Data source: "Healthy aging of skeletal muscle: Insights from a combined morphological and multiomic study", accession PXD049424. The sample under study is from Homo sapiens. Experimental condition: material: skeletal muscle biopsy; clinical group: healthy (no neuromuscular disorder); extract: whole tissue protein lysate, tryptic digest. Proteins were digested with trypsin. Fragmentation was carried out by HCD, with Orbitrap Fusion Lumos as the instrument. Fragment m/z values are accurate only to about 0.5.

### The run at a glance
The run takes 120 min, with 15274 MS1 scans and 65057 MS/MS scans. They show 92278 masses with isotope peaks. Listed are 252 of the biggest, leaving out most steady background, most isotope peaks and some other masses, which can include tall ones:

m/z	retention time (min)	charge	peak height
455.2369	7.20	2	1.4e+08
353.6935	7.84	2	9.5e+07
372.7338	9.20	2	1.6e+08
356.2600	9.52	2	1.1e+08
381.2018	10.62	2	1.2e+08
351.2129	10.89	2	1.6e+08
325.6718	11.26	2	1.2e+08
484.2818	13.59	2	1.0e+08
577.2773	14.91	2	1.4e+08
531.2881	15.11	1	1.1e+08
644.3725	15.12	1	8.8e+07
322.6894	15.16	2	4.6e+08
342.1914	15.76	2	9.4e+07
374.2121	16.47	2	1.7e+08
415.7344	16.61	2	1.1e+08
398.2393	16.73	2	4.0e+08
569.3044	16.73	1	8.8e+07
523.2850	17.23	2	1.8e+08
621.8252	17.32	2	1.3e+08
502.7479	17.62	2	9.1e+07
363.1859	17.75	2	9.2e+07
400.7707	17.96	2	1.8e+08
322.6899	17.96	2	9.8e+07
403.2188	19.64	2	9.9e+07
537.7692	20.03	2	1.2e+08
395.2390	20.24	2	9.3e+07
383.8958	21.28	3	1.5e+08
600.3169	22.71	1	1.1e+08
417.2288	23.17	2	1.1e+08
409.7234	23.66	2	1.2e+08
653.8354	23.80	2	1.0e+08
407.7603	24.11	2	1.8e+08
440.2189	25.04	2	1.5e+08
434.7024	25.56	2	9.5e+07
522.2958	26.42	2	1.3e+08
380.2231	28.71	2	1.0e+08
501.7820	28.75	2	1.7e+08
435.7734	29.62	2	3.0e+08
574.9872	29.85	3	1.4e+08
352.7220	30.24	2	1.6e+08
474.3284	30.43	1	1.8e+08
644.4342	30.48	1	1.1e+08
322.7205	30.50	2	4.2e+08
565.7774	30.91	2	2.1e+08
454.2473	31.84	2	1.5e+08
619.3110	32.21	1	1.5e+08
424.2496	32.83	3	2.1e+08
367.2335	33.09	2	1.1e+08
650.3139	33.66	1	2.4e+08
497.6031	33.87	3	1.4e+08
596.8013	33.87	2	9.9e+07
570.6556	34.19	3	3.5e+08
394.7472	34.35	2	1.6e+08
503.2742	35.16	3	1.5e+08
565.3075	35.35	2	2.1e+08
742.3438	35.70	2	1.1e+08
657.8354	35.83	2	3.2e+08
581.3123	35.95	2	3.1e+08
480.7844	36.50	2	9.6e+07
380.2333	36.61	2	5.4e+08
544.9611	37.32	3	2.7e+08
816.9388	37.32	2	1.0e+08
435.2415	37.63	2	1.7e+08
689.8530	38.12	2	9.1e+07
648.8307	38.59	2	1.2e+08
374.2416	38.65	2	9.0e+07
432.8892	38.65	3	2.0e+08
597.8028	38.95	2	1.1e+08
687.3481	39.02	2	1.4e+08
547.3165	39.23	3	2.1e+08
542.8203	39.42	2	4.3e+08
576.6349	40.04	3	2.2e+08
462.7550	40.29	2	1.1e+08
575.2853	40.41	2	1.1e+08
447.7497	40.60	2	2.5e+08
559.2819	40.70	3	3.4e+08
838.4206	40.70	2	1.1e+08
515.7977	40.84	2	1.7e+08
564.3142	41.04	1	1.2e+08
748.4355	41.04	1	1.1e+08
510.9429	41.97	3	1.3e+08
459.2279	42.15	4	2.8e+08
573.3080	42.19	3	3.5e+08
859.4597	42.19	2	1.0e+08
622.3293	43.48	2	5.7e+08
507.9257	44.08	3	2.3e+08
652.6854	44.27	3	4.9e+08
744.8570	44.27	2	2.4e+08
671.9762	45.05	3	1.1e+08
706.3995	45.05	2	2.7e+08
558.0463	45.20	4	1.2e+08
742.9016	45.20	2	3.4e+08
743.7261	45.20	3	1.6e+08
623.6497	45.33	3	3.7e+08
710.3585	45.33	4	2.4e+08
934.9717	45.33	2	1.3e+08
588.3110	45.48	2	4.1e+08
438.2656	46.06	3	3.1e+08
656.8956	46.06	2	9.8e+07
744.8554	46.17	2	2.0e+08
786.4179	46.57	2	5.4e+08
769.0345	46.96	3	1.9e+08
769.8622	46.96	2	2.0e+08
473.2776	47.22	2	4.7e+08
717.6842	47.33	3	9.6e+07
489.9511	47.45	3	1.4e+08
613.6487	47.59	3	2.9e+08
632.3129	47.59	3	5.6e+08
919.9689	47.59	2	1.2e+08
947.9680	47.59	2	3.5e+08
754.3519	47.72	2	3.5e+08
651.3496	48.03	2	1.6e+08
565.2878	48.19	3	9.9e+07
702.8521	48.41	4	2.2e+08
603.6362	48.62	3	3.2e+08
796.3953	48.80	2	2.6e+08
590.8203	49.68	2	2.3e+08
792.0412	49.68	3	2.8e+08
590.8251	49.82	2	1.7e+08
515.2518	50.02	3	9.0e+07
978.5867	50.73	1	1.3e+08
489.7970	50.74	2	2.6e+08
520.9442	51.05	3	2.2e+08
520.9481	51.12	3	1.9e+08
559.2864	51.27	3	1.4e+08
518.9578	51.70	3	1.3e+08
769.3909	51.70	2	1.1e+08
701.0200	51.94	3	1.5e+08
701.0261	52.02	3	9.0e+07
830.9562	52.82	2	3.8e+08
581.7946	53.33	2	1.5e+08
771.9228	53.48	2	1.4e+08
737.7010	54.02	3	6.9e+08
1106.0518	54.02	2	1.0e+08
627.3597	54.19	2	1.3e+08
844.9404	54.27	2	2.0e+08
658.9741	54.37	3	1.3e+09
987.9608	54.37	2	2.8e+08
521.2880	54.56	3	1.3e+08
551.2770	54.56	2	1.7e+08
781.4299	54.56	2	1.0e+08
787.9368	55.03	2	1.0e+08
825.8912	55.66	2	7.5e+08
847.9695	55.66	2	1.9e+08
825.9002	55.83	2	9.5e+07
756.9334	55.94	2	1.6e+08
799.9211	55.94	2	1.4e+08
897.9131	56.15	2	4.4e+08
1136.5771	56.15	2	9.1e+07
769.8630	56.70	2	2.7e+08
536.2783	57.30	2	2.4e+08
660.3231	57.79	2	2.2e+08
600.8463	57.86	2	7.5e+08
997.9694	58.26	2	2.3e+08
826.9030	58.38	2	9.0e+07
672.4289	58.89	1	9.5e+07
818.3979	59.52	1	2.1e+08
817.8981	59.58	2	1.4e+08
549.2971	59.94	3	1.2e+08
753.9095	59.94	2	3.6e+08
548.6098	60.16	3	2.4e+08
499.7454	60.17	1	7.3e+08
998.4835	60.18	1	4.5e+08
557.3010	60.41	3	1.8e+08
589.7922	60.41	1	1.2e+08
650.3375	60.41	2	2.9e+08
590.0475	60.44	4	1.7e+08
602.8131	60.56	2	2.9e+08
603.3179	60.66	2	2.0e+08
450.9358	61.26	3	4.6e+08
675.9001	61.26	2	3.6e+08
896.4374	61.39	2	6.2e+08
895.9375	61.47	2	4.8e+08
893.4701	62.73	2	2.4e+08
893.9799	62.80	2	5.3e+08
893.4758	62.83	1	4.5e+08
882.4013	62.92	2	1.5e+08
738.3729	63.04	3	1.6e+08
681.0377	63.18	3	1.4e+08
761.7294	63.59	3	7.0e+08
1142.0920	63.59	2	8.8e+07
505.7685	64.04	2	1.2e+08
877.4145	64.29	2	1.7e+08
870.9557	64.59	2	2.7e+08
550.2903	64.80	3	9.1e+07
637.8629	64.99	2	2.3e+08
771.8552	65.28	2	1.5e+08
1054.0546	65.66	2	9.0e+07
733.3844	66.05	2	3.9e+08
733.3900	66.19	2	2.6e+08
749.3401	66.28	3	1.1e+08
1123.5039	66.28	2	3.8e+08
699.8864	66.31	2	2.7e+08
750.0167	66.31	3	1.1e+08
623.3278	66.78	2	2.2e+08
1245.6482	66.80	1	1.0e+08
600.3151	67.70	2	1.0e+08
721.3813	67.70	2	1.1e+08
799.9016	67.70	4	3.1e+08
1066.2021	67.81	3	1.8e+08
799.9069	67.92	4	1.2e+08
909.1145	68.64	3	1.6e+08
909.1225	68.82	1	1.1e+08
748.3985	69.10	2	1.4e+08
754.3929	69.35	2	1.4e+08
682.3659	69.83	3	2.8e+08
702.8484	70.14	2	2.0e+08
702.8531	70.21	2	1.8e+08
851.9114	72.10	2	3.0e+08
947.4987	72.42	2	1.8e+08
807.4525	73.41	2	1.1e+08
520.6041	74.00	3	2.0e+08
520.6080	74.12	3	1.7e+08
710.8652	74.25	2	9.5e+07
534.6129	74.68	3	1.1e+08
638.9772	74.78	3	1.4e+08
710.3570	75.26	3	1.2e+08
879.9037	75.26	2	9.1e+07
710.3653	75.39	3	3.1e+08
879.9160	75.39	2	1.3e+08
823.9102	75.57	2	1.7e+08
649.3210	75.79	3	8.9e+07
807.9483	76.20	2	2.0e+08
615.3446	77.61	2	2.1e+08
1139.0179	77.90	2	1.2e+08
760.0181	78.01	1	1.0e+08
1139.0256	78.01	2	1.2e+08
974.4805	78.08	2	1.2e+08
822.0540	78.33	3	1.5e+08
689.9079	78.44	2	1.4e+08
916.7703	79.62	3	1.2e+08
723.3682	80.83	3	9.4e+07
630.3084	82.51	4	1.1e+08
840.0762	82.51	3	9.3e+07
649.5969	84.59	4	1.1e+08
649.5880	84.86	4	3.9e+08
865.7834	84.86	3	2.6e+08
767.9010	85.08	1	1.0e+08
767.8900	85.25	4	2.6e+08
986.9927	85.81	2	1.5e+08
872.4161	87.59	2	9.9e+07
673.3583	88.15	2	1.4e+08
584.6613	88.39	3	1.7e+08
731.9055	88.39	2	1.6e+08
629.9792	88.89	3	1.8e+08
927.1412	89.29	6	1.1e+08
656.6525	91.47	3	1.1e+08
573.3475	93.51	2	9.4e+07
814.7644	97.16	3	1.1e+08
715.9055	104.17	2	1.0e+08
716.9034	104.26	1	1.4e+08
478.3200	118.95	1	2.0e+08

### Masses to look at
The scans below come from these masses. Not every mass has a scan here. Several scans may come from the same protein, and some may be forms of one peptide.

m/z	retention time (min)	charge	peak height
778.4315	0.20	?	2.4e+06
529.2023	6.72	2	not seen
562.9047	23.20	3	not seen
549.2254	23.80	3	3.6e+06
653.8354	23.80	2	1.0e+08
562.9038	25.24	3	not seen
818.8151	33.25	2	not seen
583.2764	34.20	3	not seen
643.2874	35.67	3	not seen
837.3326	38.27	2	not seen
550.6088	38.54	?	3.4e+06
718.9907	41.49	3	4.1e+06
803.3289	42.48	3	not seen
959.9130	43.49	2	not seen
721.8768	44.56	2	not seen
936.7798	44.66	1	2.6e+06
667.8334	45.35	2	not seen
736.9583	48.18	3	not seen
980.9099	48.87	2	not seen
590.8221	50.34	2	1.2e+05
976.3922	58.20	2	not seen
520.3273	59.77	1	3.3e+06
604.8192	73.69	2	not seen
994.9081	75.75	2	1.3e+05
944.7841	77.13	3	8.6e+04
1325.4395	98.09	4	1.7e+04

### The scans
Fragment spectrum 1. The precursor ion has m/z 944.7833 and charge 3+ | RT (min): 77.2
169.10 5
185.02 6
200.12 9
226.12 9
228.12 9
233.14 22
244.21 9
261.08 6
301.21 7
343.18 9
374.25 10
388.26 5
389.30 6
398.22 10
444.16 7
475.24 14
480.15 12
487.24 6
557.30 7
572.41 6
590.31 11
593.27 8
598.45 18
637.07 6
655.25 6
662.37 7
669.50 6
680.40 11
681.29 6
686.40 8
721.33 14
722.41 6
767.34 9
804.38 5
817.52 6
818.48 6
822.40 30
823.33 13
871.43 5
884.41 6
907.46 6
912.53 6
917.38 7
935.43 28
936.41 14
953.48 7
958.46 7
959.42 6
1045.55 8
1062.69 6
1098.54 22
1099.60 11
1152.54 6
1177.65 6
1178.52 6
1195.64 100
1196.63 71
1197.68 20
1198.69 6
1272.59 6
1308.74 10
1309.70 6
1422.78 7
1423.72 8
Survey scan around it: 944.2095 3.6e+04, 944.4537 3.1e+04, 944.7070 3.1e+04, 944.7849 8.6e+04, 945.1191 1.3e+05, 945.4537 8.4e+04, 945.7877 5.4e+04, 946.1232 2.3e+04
Rank 1: AKC[Trioxidation]ELSSSVQTDINLPYLTMDSSGPK
Estimated probability: 85%
Protein: Stress-70 protein, mitochondrial (HSPA9, P38646)
Peak identities:
y11 1195.64
y11 isotope 1196.63
y8 822.40
y9 935.43
y10 1098.54
y11^2+ 598.45
y7 721.33
y5 475.24
y8 isotope 823.33
b4 480.15
y10 isotope 1099.60
b6 680.40
y6 590.31
y12 1308.74
b7 767.34
y2 244.21
y2-H2O 226.12
b2 200.12
b5 593.27
y13 1422.78
y9-H2O 917.38
b6-H2O 662.37
b9 953.48
y3 301.21
y12 isotope 1309.70
y7 isotope 722.41
b6 isotope 681.29
y4 388.26
y8-H2O 804.38

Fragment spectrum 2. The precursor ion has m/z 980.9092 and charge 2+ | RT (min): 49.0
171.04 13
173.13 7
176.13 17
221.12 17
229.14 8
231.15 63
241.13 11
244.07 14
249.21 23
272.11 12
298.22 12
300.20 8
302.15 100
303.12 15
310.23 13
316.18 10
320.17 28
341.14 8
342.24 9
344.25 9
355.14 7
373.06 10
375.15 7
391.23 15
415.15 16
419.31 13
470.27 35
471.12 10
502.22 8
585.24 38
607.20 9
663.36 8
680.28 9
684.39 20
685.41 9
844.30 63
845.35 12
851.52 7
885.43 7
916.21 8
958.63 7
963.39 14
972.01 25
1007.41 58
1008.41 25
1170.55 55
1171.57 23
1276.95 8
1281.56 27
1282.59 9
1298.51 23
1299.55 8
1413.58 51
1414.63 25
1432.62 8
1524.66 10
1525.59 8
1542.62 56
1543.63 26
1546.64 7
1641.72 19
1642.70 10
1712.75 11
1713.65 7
Rank 1: FTAVEDQYYC[Carbamidomethyl]VDC[Carbamidomethyl]YK
Estimated probability: 99%
Protein: Isoform 1 of Four and a half LIM domains protein 1 (FHL1, Q13642-1) (or a close relative)
Peak identities:
b3-H2O 302.15
b2-H2O 231.15
y6 844.30
y7 1007.41
y11 1542.62
y8 1170.55
y10 1413.58
y4 585.24
y3 470.27
b3 320.17
y9-NH3 1281.56
y11 isotope 1543.63
parent-H2O^2+ 972.01
y7 isotope 1008.41
y10 isotope 1414.63
y9 1298.51
y8 isotope 1171.57
b2 249.21
y5 684.39
y12 1641.72
a2 221.12
a4 391.23
y2 310.23
b4 419.31
y6 isotope 845.35
y13 1712.75
y12 isotope 1642.70
y11-H2O 1524.66
y3 isotope 471.12
y9-NH3 isotope 1282.59
y5 isotope 685.41
y9 isotope 1299.55
b6 663.36
y13 isotope 1713.65

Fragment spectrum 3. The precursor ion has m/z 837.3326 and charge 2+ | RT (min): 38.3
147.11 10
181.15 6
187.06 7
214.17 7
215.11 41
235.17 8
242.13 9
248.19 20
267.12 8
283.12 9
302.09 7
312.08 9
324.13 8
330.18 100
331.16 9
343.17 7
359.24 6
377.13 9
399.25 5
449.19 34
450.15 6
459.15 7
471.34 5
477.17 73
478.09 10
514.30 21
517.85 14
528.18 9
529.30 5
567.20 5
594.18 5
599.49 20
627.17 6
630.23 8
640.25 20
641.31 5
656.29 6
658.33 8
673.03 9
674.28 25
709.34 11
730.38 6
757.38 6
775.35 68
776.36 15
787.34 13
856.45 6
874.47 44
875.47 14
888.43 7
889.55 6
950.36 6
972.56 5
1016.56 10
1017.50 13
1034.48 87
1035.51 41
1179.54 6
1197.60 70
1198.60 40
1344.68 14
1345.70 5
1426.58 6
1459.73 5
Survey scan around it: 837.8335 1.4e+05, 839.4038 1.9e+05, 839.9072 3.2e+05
Rank 1: [Formyl]-GEDFYC[Carbamidomethyl]VTC[Carbamidomethyl]HETK
Estimated probability: 90%
Protein: Isoform 1 of Four and a half LIM domains protein 1 (FHL1, Q13642-1) (or a close relative)
Peak identities:
b3 330.18
y8 1034.48
b4 477.17
y9 1197.60
y6 775.35
y7 874.47
y8 isotope 1035.51
b2 215.11
y9 isotope 1198.60
a4 449.19
y5 674.28
y4 514.30
y9^2+ 599.49
y2 248.19
b5 640.25
y6 isotope 776.36
y7 isotope 875.47
y8^2+ 517.85
y10 1344.68
y8-NH3 1017.50
b4 isotope 478.09
y8-H2O 1016.56
y1 147.11
b3-H2O 312.08
y10^2+ 673.03
y3 377.13
a3 302.09
a2 187.06
b4-H2O 459.15
y9-H2O 1179.54
y3-H2O 359.24
y5-H2O 656.29
y6-H2O 757.38
b11 1426.58
y7-H2O 856.45
y11^2+ 730.38
y10 isotope 1345.70
y11 1459.73
b5 isotope 641.31

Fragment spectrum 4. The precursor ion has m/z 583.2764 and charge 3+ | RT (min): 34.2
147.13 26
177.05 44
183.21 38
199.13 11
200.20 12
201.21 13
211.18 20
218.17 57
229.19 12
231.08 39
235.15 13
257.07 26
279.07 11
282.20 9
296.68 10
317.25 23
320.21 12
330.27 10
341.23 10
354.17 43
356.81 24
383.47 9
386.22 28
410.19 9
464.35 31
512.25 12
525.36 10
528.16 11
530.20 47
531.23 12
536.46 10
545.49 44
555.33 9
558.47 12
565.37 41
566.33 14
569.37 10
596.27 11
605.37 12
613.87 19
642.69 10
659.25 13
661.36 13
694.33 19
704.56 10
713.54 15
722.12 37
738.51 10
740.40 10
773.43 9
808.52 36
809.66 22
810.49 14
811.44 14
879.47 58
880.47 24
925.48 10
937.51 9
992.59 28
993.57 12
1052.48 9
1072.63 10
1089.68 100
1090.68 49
Rank 1: C[Glutathione]LHPLANETFVAK
Estimated probability: 85%
Protein: Isoform 1 of Four and a half LIM domains protein 1 (FHL1, Q13642-1) (or a close relative)
Peak identities:
y10 1089.68
y8 879.47
y2 218.17
y10 isotope 1090.68
y10^2+ 545.49
y5 565.37
y7 808.52
y4 464.35
y9 992.59
y1 147.13
y8 isotope 880.47
y3 317.25
y7 isotope 809.66
y11^2+ 613.87
y6 694.33
y5 isotope 566.33
b3 659.25
y9 isotope 993.57
y2-H2O 200.20
y10-NH3 1072.63
y10-H2O^2+ 536.46
b3^2+ 330.27

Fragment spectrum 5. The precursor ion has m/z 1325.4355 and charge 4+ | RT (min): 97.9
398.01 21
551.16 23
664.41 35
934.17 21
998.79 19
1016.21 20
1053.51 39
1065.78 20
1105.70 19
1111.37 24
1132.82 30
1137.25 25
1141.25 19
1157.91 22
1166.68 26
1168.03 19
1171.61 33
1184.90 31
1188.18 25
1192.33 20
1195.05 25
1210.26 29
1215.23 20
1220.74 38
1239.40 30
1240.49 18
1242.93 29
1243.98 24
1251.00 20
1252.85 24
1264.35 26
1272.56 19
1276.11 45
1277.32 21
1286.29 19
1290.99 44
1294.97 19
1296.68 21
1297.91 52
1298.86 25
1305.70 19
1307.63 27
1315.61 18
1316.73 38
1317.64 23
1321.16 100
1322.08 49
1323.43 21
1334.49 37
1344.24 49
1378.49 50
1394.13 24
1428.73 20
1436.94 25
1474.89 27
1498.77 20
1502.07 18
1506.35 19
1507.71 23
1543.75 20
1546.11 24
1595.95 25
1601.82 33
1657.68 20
Rank 1: unassigned

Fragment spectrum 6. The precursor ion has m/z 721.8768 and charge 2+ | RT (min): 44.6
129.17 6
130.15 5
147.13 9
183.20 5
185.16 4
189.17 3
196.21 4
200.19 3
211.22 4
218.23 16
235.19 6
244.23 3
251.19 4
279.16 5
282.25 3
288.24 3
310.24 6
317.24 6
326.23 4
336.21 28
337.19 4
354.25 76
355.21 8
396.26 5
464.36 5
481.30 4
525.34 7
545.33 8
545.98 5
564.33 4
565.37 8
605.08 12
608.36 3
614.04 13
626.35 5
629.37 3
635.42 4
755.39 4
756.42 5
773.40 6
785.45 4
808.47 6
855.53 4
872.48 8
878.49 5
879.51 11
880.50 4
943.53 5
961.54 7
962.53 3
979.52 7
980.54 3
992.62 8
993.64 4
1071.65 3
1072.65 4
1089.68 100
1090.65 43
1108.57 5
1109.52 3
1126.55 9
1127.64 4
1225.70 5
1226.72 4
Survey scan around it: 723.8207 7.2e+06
Compared with scan 4, the neutral mass is about 305.07 Da lighter. The peaks in common include scan 4's y4, y5, y7, y8, y9, y10, y10^2+ and y11^2+. Moved by the same mass: scan 4's b3 to 354.25.
Rank 1: CLHPLANETFVAK
Estimated probability: 99%
Protein: Isoform 1 of Four and a half LIM domains protein 1 (FHL1, Q13642-1) (or a close relative)
Peak identities:
y10 1089.68
b3 354.25
y10 isotope 1090.65
b3-H2O 336.21
y2 218.23
y11^2+ 614.04
y11-H2O^2+ or b11-NH3^2+ 605.08
y8 879.51
y1 147.13
b10 1126.55
b3 isotope 355.21
y9 992.62
y5 565.37
y10^2+ 545.33
b9-H2O 961.54
b9 979.52
y3 317.24
y1-H2O 129.17
y7 808.47
b11 1225.70
y4 464.36
b8 878.49
b10-H2O 1108.57
b10 isotope 1127.64
y8 isotope 880.50
b6 635.42
b5 564.33
y9 isotope 993.64
y10-NH3 1072.65
a3 326.23
y10-H2O 1071.65
a2 189.17
y2-H2O 200.19
b9 isotope 980.54

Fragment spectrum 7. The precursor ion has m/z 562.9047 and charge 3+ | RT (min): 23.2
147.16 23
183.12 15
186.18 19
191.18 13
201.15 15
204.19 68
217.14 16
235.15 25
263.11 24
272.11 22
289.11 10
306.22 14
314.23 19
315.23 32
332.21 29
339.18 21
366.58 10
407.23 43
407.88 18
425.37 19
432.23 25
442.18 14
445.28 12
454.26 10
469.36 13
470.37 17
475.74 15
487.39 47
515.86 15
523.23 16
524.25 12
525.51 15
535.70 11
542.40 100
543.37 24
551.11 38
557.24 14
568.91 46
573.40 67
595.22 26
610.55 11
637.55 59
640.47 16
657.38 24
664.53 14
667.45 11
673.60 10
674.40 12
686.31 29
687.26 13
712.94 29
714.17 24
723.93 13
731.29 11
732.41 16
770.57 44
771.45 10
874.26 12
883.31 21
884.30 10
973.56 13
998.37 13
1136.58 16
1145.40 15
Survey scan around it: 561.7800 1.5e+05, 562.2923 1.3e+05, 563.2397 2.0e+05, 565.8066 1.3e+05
Rank 1: FDC[Trioxidation]HYC[Carbamidomethyl]RDPLQGK
Estimated probability: 90%
Protein: Isoform 1 of Four and a half LIM domains protein 1 (FHL1, Q13642-1) (or a close relative)
Peak identities:
y5 542.40
y2 204.19
b8^2+ 573.40
y10^2+ 637.55
y8^2+ 487.39
y9^2+ 568.91
y12^2+ 770.57
y7^2+ 407.23
b4 551.11
y3 332.21
y11^2+ 712.94
a2 235.15
y6 657.38
b2 263.11
y5 isotope 543.37
y1 147.16
y2-H2O 186.18
y3-H2O 314.23
a4 523.23
y9 1136.58
b7^2+ 515.86
b8 1145.40
parent-H2O^3+ 557.24
y8 973.56
y4 445.28
b6 874.26

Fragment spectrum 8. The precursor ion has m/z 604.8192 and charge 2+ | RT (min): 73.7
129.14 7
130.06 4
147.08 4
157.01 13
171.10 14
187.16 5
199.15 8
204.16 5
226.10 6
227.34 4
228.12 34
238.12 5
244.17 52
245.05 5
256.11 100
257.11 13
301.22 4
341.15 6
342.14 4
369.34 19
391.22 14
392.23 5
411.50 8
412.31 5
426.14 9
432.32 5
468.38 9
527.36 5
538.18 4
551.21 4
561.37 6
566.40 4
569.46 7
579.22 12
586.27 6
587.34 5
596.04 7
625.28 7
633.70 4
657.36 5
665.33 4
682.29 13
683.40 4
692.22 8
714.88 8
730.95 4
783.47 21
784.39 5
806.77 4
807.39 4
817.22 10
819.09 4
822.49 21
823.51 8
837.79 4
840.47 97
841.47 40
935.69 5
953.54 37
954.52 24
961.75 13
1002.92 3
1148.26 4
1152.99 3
Rank 1: [Formyl]-QVIGTGSFFPK
Estimated probability: 90%
Protein: Isoform 1 of Four and a half LIM domains protein 1 (FHL1, Q13642-1) (or a close relative)
Peak identities:
b2 256.11
y8 840.47
y2 244.17
y8 isotope 841.47
y9 953.54
a2 228.12
y9 isotope 954.52
y7 783.47
y8-H2O 822.49
b3 369.34
y3 391.22
b1 157.01
y6 682.29
b4 426.14
y9-H2O^2+ 468.38
y8-H2O isotope 823.51
y5 625.28
a3 341.15
y2-H2O 226.10
b2-H2O 238.12
y7 isotope 784.39
b5 527.36
b6-H2O 566.40
y1 147.08
y4 538.18
y6 isotope 683.40
y6-NH3 665.33

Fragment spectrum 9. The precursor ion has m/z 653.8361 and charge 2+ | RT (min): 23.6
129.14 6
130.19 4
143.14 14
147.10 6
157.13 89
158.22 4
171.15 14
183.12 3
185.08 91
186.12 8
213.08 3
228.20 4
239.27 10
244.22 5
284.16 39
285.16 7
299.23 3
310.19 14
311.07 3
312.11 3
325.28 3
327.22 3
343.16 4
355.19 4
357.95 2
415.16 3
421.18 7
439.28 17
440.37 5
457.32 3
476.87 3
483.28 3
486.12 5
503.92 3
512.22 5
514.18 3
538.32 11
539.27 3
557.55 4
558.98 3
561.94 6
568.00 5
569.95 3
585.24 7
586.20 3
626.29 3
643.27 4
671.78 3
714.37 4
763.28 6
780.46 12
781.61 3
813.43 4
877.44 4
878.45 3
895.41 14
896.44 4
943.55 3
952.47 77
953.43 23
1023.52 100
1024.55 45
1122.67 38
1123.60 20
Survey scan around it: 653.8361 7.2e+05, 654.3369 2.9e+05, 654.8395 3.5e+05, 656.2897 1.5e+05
Rank 1: AIVAGDQNVEYK
Estimated probability: 99%
Protein: Isoform 1 of Four and a half LIM domains protein 1 (FHL1, Q13642-1) (or a close relative)
Peak identities:
y9 1023.52
b2 185.08
a2 157.13
y8 952.47
y9 isotope 1024.55
b3 284.16
y10 1122.67
y8 isotope 953.43
y10 isotope 1123.60
y3 439.28
y7 895.41
y2 310.19
y6 780.46
y4 538.32
y3-H2O 421.18
y1 147.10
y1-H2O 129.14
y10^2+ 561.94
y3 isotope 440.37
b4 355.19
y7 isotope 896.44
y7-H2O 877.44
y6 isotope 781.61
y8^2+ 476.87
a4 327.22
y4 isotope 539.27

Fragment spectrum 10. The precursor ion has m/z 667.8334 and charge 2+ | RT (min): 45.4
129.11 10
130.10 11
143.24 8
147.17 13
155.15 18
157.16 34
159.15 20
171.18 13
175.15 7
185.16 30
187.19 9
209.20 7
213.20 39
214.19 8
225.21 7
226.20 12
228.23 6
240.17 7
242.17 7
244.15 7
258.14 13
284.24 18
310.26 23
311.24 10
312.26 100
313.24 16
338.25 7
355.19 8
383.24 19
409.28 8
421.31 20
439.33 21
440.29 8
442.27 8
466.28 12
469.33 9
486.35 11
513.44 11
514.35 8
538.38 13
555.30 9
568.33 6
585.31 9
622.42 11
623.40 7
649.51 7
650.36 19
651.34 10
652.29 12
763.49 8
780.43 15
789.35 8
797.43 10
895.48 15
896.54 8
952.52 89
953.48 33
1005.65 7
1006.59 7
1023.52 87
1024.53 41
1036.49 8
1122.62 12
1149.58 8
Against scan 9, the neutral mass is about 27.99 Da heavier. Shared peaks include scan 9's y2, y3, y4, y6, y7, y8, y9 and y10. Moved by the same mass: scan 9's b2 to 213.20, b3 to 312.26, b4 to 383.24.
Rank 1: [Formyl]-AIVAGDQNVEYK
Estimated probability: 90%
Protein: Isoform 1 of Four and a half LIM domains protein 1 (FHL1, Q13642-1) (or a close relative)
Peak identities:
b3 312.26
y8 952.52
y9 1023.52
y9 isotope 1024.53
b2 213.20
y8 isotope 953.48
a2 185.16
y2 310.26
y3 439.33
y3-H2O 421.31
b4 383.24
a3 284.24
y7 895.48
y6 780.43
y1 147.17
y4 538.38
y5 652.29
y10 1122.62
y1-NH3 130.10
b8 797.43
y1-H2O 129.11
b6 555.30
b5 440.29
b9 896.54
y6-NH3 763.49
a4 355.19
y9-H2O 1005.65

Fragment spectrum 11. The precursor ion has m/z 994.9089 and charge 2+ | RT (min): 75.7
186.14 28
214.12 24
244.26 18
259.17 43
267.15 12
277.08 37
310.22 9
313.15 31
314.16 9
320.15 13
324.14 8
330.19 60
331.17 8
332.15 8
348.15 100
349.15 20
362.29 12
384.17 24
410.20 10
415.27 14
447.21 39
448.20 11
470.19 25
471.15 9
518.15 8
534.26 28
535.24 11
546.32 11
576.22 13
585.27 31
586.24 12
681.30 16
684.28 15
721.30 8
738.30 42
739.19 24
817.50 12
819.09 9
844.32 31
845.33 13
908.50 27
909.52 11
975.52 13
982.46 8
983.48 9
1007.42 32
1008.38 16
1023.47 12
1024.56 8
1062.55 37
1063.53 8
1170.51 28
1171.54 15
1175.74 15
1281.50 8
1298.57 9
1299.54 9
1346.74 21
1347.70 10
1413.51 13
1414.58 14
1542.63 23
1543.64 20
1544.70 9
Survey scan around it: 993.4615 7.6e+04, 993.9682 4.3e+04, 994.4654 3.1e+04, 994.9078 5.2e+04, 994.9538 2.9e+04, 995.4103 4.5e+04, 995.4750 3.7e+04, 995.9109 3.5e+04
Compared with scan 2, this peptide measures about 28.00 Da heavier. Recurring here: that scan's y4, y5, y6, y7, y8, y9, y10 and y11. Moved by the same mass: that scan's b2 to 277.08, b3 to 348.15, b4 to 447.21.
Rank 1: [Formyl]-FTAVEDQYYC[Carbamidomethyl]VDC[Carbamidomethyl]YK
Estimated probability: 85%
Protein: Isoform 1 of Four and a half LIM domains protein 1 (FHL1, Q13642-1) (or a close relative)
Peak identities:
b3 348.15
b3-H2O 330.19
b2-H2O 259.17
b4 447.21
b2 277.08
y7 1007.42
y4 585.27
y6 844.32
y8 1170.51
y3 470.19
y11 1542.63
y11 isotope 1543.64
y7 isotope 1008.38
y5 684.28
y8 isotope 1171.54
y10 isotope 1414.58
a3 320.15
y10 1413.51
b5 576.22
y6 isotope 845.33
y4 isotope 586.24
b4 isotope 448.20
y9 1298.57
y9 isotope 1299.54
y2 310.22
y3 isotope 471.15
b8 982.46
y9-NH3 1281.50

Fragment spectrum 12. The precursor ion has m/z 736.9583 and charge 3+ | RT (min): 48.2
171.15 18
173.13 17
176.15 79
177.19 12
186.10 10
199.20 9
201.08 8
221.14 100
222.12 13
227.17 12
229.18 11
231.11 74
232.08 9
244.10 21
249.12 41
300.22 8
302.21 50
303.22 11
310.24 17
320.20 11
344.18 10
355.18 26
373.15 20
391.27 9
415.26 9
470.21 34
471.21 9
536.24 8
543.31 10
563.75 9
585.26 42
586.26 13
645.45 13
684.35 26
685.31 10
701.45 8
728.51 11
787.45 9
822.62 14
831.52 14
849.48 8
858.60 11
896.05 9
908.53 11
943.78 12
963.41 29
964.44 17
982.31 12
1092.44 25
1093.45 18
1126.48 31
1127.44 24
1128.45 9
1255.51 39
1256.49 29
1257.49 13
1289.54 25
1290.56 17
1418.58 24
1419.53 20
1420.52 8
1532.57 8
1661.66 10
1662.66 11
Compared with scan 2, this peptide measures about 248.05 Da heavier. Shared peaks include that scan's b2, b3, y2, y3, y4 and y5. Moved by the same mass: scan 2's y6 to 1092.44, y7 to 1255.51, y8 to 1418.58, y10 to 1661.66.
Rank 1: FTAVEDQYYC[Glutathione]VDC[Carbamidomethyl]YK
Estimated probability: 90%
Protein: Isoform 1 of Four and a half LIM domains protein 1 (FHL1, Q13642-1) (or a close relative)
Peak identities:
a2 221.14
b2-H2O 231.11
b3-H2O 302.21
y4 585.26
b2 249.12
y7 1255.51
y3 470.21
y7 isotope 1256.49
y5 684.35
y6 1092.44
y8 1418.58
y8 isotope 1419.53
y6 isotope 1093.45
y2 310.24
y10^2+ 831.52
y4 isotope 586.26
y10 isotope 1662.66
b3 320.20
y10 1661.66
y5 isotope 685.31
a4 391.27
y3 isotope 471.21
y11^2+ 896.05

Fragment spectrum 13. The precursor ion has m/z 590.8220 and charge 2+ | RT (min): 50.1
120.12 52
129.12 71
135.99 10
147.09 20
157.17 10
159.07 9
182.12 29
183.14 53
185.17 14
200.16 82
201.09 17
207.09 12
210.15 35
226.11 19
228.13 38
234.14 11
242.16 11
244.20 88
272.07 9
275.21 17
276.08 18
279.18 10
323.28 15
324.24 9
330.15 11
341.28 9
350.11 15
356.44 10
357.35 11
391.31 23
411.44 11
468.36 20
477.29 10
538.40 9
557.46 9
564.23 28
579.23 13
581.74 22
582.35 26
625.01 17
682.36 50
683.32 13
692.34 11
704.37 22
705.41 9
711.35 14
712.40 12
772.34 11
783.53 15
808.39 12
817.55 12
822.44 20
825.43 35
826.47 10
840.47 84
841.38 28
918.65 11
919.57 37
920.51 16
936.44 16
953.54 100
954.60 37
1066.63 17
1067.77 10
Relative to scan 8, this peptide measures about 27.99 Da lighter. Recurring here: scan 8's y1, y2, y3, y4, y6, y7, y8 and y9. Moved by the same mass: that scan's b2 to 228.13, b3 to 341.28.
Rank 1: QVIGTGSFFPK
Estimated probability: 99%
Protein: Isoform 1 of Four and a half LIM domains protein 1 (FHL1, Q13642-1) (or a close relative)
Peak identities:
y9 953.54
y2 244.20
y8 840.47
a2 200.16
y1-H2O 129.12
F immonium 120.12
y6 682.36
b2 228.13
y9 isotope 954.60
b9-H2O 919.57
b2-H2O 210.15
y8 isotope 841.38
y3 391.31
parent-H2O^2+ 581.74
y1 147.09
y8-H2O 822.44
y2-H2O 226.11
b3-H2O 323.28
y7 783.53
y6 isotope 683.32
b8-H2O 772.34
y9^2+ 477.29
b3 341.28
y4 538.40

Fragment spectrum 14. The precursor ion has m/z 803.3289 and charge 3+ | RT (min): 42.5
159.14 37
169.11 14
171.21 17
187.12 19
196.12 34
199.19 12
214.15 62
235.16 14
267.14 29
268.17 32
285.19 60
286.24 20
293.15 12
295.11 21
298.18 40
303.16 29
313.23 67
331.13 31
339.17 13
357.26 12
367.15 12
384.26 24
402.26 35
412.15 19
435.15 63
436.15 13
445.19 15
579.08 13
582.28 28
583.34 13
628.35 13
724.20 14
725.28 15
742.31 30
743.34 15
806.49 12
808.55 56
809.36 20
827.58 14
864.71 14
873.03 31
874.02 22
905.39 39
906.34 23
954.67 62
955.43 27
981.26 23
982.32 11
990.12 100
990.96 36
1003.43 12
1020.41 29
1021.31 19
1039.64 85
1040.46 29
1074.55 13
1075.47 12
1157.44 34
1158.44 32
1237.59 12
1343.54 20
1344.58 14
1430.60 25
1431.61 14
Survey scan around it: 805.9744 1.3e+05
Rank 1: GSSVVAYEGQSWHDYC[Carbamidomethyl]FHC[Trioxidation]K
Estimated probability: 90%
Protein: Isoform 1 of Four and a half LIM domains protein 1 (FHL1, Q13642-1) (or a close relative)
Peak identities:
y15^2+ 990.12
y16^2+ 1039.64
b4-H2O 313.23
y3 435.15
b3-H2O 214.15
y14^2+ 954.67
y12^2+ 808.55
y2 298.18
y6 905.39
W immonium 159.14
a5 402.26
y8 1157.44
b4 331.13
y13^2+ 873.03
y5 742.31
a4 303.16
y7 1020.41
y4 582.28
y10 1430.60
y6 isotope 906.34
y9 1343.54
y7 isotope 1021.31
y5-NH3 725.28
y5 isotope 743.34
y10 isotope 1431.61
y5-H2O 724.20
y9 isotope 1344.58
y4 isotope 583.34
y3 isotope 436.15
y7-NH3 1003.43

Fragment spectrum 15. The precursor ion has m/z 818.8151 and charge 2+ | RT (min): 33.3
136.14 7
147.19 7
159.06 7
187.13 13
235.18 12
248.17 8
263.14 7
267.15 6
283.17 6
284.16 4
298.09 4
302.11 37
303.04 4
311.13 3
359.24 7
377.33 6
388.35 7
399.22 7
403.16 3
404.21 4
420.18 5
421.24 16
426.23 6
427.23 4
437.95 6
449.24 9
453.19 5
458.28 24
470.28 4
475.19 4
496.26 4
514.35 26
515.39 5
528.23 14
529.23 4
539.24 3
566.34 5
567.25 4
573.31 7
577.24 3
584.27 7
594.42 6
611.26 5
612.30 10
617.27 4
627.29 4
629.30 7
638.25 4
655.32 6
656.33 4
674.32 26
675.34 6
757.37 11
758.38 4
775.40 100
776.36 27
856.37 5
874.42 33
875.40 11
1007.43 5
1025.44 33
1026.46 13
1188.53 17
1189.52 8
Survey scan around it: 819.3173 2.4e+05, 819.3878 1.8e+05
Relative to scan 3, this peptide measures about 37.03 Da lighter. Recurring here: scan 3's y1, y2, y3, y4, y5, y6 and y7.
Rank 1: GEDFYC[Trioxidation]VTC[Carbamidomethyl]HETK
Estimated probability: 90%
Protein: Isoform 1 of Four and a half LIM domains protein 1 (FHL1, Q13642-1) (or a close relative)
Peak identities:
y6 775.40
b3 302.11
y7 874.42
y8 1025.44
y6 isotope 776.36
y4 514.35
y5 674.32
y9 1188.53
a4 421.24
y8 isotope 1026.46
b2 187.13
y7 isotope 875.40
y6-H2O 757.37
b5 612.30
b4 449.24
y9 isotope 1189.52
y2 248.17
a2 159.06
Y immonium 136.14
y1 147.19
y3-H2O 359.24
a5 584.27
y6^2+ 388.35
y7^2+ 437.95
b5-H2O 594.42
y5 isotope 675.34
y3 377.33
y4 isotope 515.39
y8-H2O 1007.43
y7-H2O 856.37
y4-H2O 496.26

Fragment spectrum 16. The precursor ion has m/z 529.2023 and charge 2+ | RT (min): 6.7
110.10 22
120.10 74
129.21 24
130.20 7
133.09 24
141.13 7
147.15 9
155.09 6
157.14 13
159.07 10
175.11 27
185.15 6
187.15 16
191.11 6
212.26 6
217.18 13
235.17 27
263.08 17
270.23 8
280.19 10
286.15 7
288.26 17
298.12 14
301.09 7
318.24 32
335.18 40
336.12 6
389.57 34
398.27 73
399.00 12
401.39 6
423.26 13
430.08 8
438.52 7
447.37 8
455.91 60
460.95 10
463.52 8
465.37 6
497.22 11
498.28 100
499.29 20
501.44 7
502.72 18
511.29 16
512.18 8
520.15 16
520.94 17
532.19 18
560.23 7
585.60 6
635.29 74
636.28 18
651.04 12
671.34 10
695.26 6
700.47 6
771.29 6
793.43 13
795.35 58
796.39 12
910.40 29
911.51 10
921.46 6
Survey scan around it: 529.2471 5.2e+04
Relative to scan 7, this peptide measures about 629.30 Da lighter. Shared peaks include that scan's b2. Shifted by that mass, divided by the ion's charge: scan 7's y11^2+ to 398.27 (y5^2+ here), y12^2+ to 455.91 (y6^2+ here).
Rank 1: FDC[Carbamidomethyl]HYC[Carbamidomethyl]R
Estimated probability: 99%
Protein: Isoform 1 of Four and a half LIM domains protein 1 (FHL1, Q13642-1) (or a close relative)
Peak identities:
y3 498.28
y4 635.29
y5^2+ 398.27
y6^2+ 455.91
y5 795.35
y2 335.18
y4^2+ 318.24
y6 910.40
a2 235.17
y1 175.11
H immonium 110.10
y3 isotope 499.29
y4 isotope 636.28
a4 532.19
b2 263.08
parent-H2O^2+ 520.15
b3 423.26
y1-H2O 157.14
y5 isotope 796.39
y6 isotope 911.51
b4 560.23
a5 695.26

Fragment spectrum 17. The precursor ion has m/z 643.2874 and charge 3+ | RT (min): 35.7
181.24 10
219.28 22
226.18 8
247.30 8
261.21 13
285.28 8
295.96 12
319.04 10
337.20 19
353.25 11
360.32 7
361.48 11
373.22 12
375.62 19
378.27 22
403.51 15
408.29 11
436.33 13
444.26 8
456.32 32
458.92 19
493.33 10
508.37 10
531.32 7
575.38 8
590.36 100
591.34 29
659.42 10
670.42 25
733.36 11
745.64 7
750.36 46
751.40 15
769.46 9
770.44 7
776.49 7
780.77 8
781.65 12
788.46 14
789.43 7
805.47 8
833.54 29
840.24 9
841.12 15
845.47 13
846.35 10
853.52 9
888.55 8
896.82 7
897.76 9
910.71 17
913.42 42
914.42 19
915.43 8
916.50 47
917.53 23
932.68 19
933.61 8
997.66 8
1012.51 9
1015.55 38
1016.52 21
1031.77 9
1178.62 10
Rank 1: FVFHQEQVYC[Carbamidomethyl]PDC[Carbamidomethyl]AK
Estimated probability: 99%
Protein: Isoform 1 of Four and a half LIM domains protein 1 (FHL1, Q13642-1) (or a close relative)
Peak identities:
y5 590.36
b7 916.50
y6 750.36
y7 913.42
b8 1015.55
y5 isotope 591.34
b7 isotope 917.53
a2 219.28
y3 378.27
b8 isotope 1016.52
b7^2+ 458.92
y7 isotope 914.42
y6 isotope 751.40
b6 788.46
y6-NH3 733.36
y4 493.33
b8^2+ 508.37
b5 659.42
b9 1178.62
y8 1012.51
b2 or y4^2+ 247.30
b6 isotope 789.43
b4 531.32
y3-H2O 360.32

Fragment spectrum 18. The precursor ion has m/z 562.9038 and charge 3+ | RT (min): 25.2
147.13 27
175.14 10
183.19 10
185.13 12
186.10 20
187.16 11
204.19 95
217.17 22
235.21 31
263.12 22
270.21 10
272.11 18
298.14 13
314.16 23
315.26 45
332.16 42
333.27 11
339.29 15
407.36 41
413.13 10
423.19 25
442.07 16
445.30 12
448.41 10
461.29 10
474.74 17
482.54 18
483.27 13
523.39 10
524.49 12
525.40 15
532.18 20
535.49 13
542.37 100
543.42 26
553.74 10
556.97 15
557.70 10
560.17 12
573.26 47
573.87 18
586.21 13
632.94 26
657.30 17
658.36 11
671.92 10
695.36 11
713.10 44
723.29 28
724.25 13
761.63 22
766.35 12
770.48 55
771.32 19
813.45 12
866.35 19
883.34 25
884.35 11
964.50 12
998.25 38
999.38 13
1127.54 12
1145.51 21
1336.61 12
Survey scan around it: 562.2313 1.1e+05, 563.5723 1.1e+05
The same precursor as scan 7, but 2 min later. A modification may sit on another residue here, which would move the fragments between the two sites. Recurring here: scan 7's y2, y3, y4, y5, y6, y7^2+, y11^2+ and y12^2+.
Rank 1: FDC[Carbamidomethyl]HYC[Trioxidation]RDPLQGK
Estimated probability: 90%
Protein: Isoform 1 of Four and a half LIM domains protein 1 (FHL1, Q13642-1) (or a close relative)
Peak identities:
y5 542.37
y2 204.19
y12^2+ 770.48
b8^2+ 573.26
y11^2+ 713.10
y3 332.16
y7^2+ 407.36
a2 235.21
b5 723.29
y1 147.13
y5 isotope 543.42
y10^2+ 632.94
b3 423.19
b2 263.12
b8 1145.51
a4 532.18
y6 657.30
parent-H2O^3+ 556.97
b5 isotope 724.25
y4 445.30
b4 560.17
y7 813.45
y9 1127.54
y8 964.50

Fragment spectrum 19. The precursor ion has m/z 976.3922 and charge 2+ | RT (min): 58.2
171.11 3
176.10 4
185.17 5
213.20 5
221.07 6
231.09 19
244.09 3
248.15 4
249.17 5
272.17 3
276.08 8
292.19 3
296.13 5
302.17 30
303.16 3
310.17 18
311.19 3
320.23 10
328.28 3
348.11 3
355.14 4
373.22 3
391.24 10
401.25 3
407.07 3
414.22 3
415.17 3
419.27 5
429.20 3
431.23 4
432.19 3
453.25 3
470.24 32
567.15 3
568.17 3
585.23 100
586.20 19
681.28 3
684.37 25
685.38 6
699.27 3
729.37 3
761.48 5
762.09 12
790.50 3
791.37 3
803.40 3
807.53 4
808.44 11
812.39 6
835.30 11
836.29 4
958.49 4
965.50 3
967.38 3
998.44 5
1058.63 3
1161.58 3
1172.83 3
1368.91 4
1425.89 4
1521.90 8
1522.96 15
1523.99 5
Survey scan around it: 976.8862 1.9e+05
Relative to scan 2, this peptide measures about 9.03 Da lighter. Shared peaks include that scan's b2, b3, b4, y2, y3, y4 and y5. Shifted by that mass: that scan's y6 to 835.30, y7 to 998.44, y8 to 1161.58.
Rank 1: FTAVEDQYYC[Trioxidation]VDC[Carbamidomethyl]YK
Estimated probability: 90%
Protein: Isoform 1 of Four and a half LIM domains protein 1 (FHL1, Q13642-1) (or a close relative)
Peak identities:
y4 585.23
y3 470.24
b3-H2O 302.17
y5 684.37
y4 isotope 586.20
b2-H2O 231.09
y2 310.17
y6 835.30
a4 391.24
b3 320.23
a2 221.07
y5 isotope 685.38
b2 249.17
y7 998.44
b4 419.27
y6 isotope 836.29
y3-NH3 453.25
y8 1161.58
parent-H2O^2+ 967.38
b7 791.37
b4-H2O 401.25

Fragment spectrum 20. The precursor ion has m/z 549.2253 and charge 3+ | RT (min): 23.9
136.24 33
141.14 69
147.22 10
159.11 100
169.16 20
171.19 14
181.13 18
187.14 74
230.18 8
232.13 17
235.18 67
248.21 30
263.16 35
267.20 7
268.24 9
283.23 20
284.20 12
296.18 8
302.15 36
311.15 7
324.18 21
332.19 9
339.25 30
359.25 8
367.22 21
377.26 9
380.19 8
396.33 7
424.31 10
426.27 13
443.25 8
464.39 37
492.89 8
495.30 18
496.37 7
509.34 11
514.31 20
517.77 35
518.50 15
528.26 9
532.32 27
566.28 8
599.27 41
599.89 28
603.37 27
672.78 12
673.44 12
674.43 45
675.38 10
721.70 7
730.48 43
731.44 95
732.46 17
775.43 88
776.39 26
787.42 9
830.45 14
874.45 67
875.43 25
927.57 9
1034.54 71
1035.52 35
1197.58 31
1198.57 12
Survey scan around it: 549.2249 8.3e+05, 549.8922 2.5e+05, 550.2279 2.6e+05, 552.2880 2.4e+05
Against scan 15, this peptide measures about 9.04 Da heavier. Shared peaks include scan 15's b3, y1, y2, y3, y4, y5, y6 and y7. Shifted by that mass: scan 15's y8 to 1034.54, y9 to 1197.58.
Rank 1: GEDFYC[Carbamidomethyl]VTC[Carbamidomethyl]HETK
Estimated probability: 99%
Protein: Isoform 1 of Four and a half LIM domains protein 1 (FHL1, Q13642-1) (or a close relative)
Peak identities:
a2 159.11
y6 775.43
b2 187.14
y8 1034.54
y7 874.45
y5 674.43
y11^2+ 730.48
y9^2+ 599.27
b3 302.15
y8^2+ 517.77
y8 isotope 1035.52
Y immonium 136.24
y9 1197.58
y2 248.21
y6 isotope 776.39
y7 isotope 875.43
b2-H2O 169.16
y4 514.31
y9 isotope 1198.57
y10^2+ 672.78
y1 147.22
y5 isotope 675.38
y3 377.26
y3-H2O 359.25
y2-H2O 230.18

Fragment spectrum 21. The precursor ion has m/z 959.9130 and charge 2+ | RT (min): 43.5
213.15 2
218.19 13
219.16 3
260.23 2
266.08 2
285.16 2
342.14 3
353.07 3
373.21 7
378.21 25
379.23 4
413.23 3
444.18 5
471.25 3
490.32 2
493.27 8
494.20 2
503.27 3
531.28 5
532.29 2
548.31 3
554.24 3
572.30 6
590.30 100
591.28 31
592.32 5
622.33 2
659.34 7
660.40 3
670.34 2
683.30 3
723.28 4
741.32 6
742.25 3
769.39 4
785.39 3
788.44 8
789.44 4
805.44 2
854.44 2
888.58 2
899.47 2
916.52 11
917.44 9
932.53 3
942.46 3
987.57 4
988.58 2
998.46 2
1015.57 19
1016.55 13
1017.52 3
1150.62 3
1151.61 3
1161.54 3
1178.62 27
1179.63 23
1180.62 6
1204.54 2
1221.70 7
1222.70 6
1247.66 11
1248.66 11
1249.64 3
Compared with scan 17, this peptide measures about 9.03 Da lighter. Shared peaks include scan 17's b5, b6, b7, b8, b9, y3, y4 and y5. Moved by the same mass: scan 17's y6 to 741.32.
Rank 1: FVFHQEQVYC[Trioxidation]PDC[Carbamidomethyl]AK
Estimated probability: 90%
Protein: Isoform 1 of Four and a half LIM domains protein 1 (FHL1, Q13642-1) (or a close relative)
Peak identities:
y5 590.30
y5 isotope 591.28
b9 1178.62
y3 378.21
b9 isotope 1179.63
b8 1015.57
b8 isotope 1016.55
y2 218.19
b7 916.52
b6 788.44
y4 493.27
b5 659.34
y5-H2O 572.30
y6 741.32
b4 531.28
a8 987.57
b6 isotope 789.44
y3 isotope 379.23
y6-H2O 723.28
a9 1150.62
a4 503.27
b9-NH3 1161.54
b5 isotope 660.40
y6 isotope 742.25
b8-NH3 998.46
y4 isotope 494.20
b4 isotope 532.29
b7-NH3 899.47

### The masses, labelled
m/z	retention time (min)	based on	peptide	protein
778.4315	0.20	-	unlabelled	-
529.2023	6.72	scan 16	FDC[Carbamidomethyl]HYC[Carbamidomethyl]R	FHL1 (or a close relative)
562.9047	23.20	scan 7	FDC[Trioxidation]HYC[Carbamidomethyl]RDPLQGK	FHL1 (or a close relative)
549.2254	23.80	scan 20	GEDFYC[Carbamidomethyl]VTC[Carbamidomethyl]HETK	FHL1 (or a close relative)
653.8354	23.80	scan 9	AIVAGDQNVEYK	FHL1 (or a close relative)
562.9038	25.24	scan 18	FDC[Carbamidomethyl]HYC[Trioxidation]RDPLQGK	FHL1 (or a close relative)
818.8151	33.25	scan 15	GEDFYC[Trioxidation]VTC[Carbamidomethyl]HETK	FHL1 (or a close relative)
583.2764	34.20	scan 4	C[Glutathione]LHPLANETFVAK	FHL1 (or a close relative)
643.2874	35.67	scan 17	FVFHQEQVYC[Carbamidomethyl]PDC[Carbamidomethyl]AK	FHL1 (or a close relative)
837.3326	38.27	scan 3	[Formyl]-GEDFYC[Carbamidomethyl]VTC[Carbamidomethyl]HETK	FHL1 (or a close relative)
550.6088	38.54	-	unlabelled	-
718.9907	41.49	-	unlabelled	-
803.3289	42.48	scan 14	GSSVVAYEGQSWHDYC[Carbamidomethyl]FHC[Trioxidation]K	FHL1 (or a close relative)
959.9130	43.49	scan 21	FVFHQEQVYC[Trioxidation]PDC[Carbamidomethyl]AK	FHL1 (or a close relative)
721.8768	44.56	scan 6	CLHPLANETFVAK	FHL1 (or a close relative)
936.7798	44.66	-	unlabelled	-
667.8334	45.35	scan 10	[Formyl]-AIVAGDQNVEYK	FHL1 (or a close relative)
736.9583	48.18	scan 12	FTAVEDQYYC[Glutathione]VDC[Carbamidomethyl]YK	FHL1 (or a close relative)
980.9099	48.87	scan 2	FTAVEDQYYC[Carbamidomethyl]VDC[Carbamidomethyl]YK	FHL1 (or a close relative)
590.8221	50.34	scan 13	QVIGTGSFFPK	FHL1 (or a close relative)
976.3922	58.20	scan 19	FTAVEDQYYC[Trioxidation]VDC[Carbamidomethyl]YK	FHL1 (or a close relative)
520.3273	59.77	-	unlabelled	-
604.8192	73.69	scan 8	[Formyl]-QVIGTGSFFPK	FHL1 (or a close relative)
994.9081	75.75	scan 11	[Formyl]-FTAVEDQYYC[Carbamidomethyl]VDC[Carbamidomethyl]YK	FHL1 (or a close relative)
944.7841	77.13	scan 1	AKC[Trioxidation]ELSSSVQTDINLPYLTMDSSGPK	HSPA9
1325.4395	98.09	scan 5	unlabelled	-

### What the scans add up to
- Scans 2, 3, 4, 6, 7, 8, 9, 10, 11, 12, 13, 14, 15, 16, 17, 18, 19, 20 and 21: 9 peptides of Isoform 1 of Four and a half LIM domains protein 1 (FHL1, Q13642-1). These scans cover residues 5-17, 71-83, 107-118, 134-157, 200-214, 234-253 and 264-278 of its 280 residues. Each could also come from a close relative.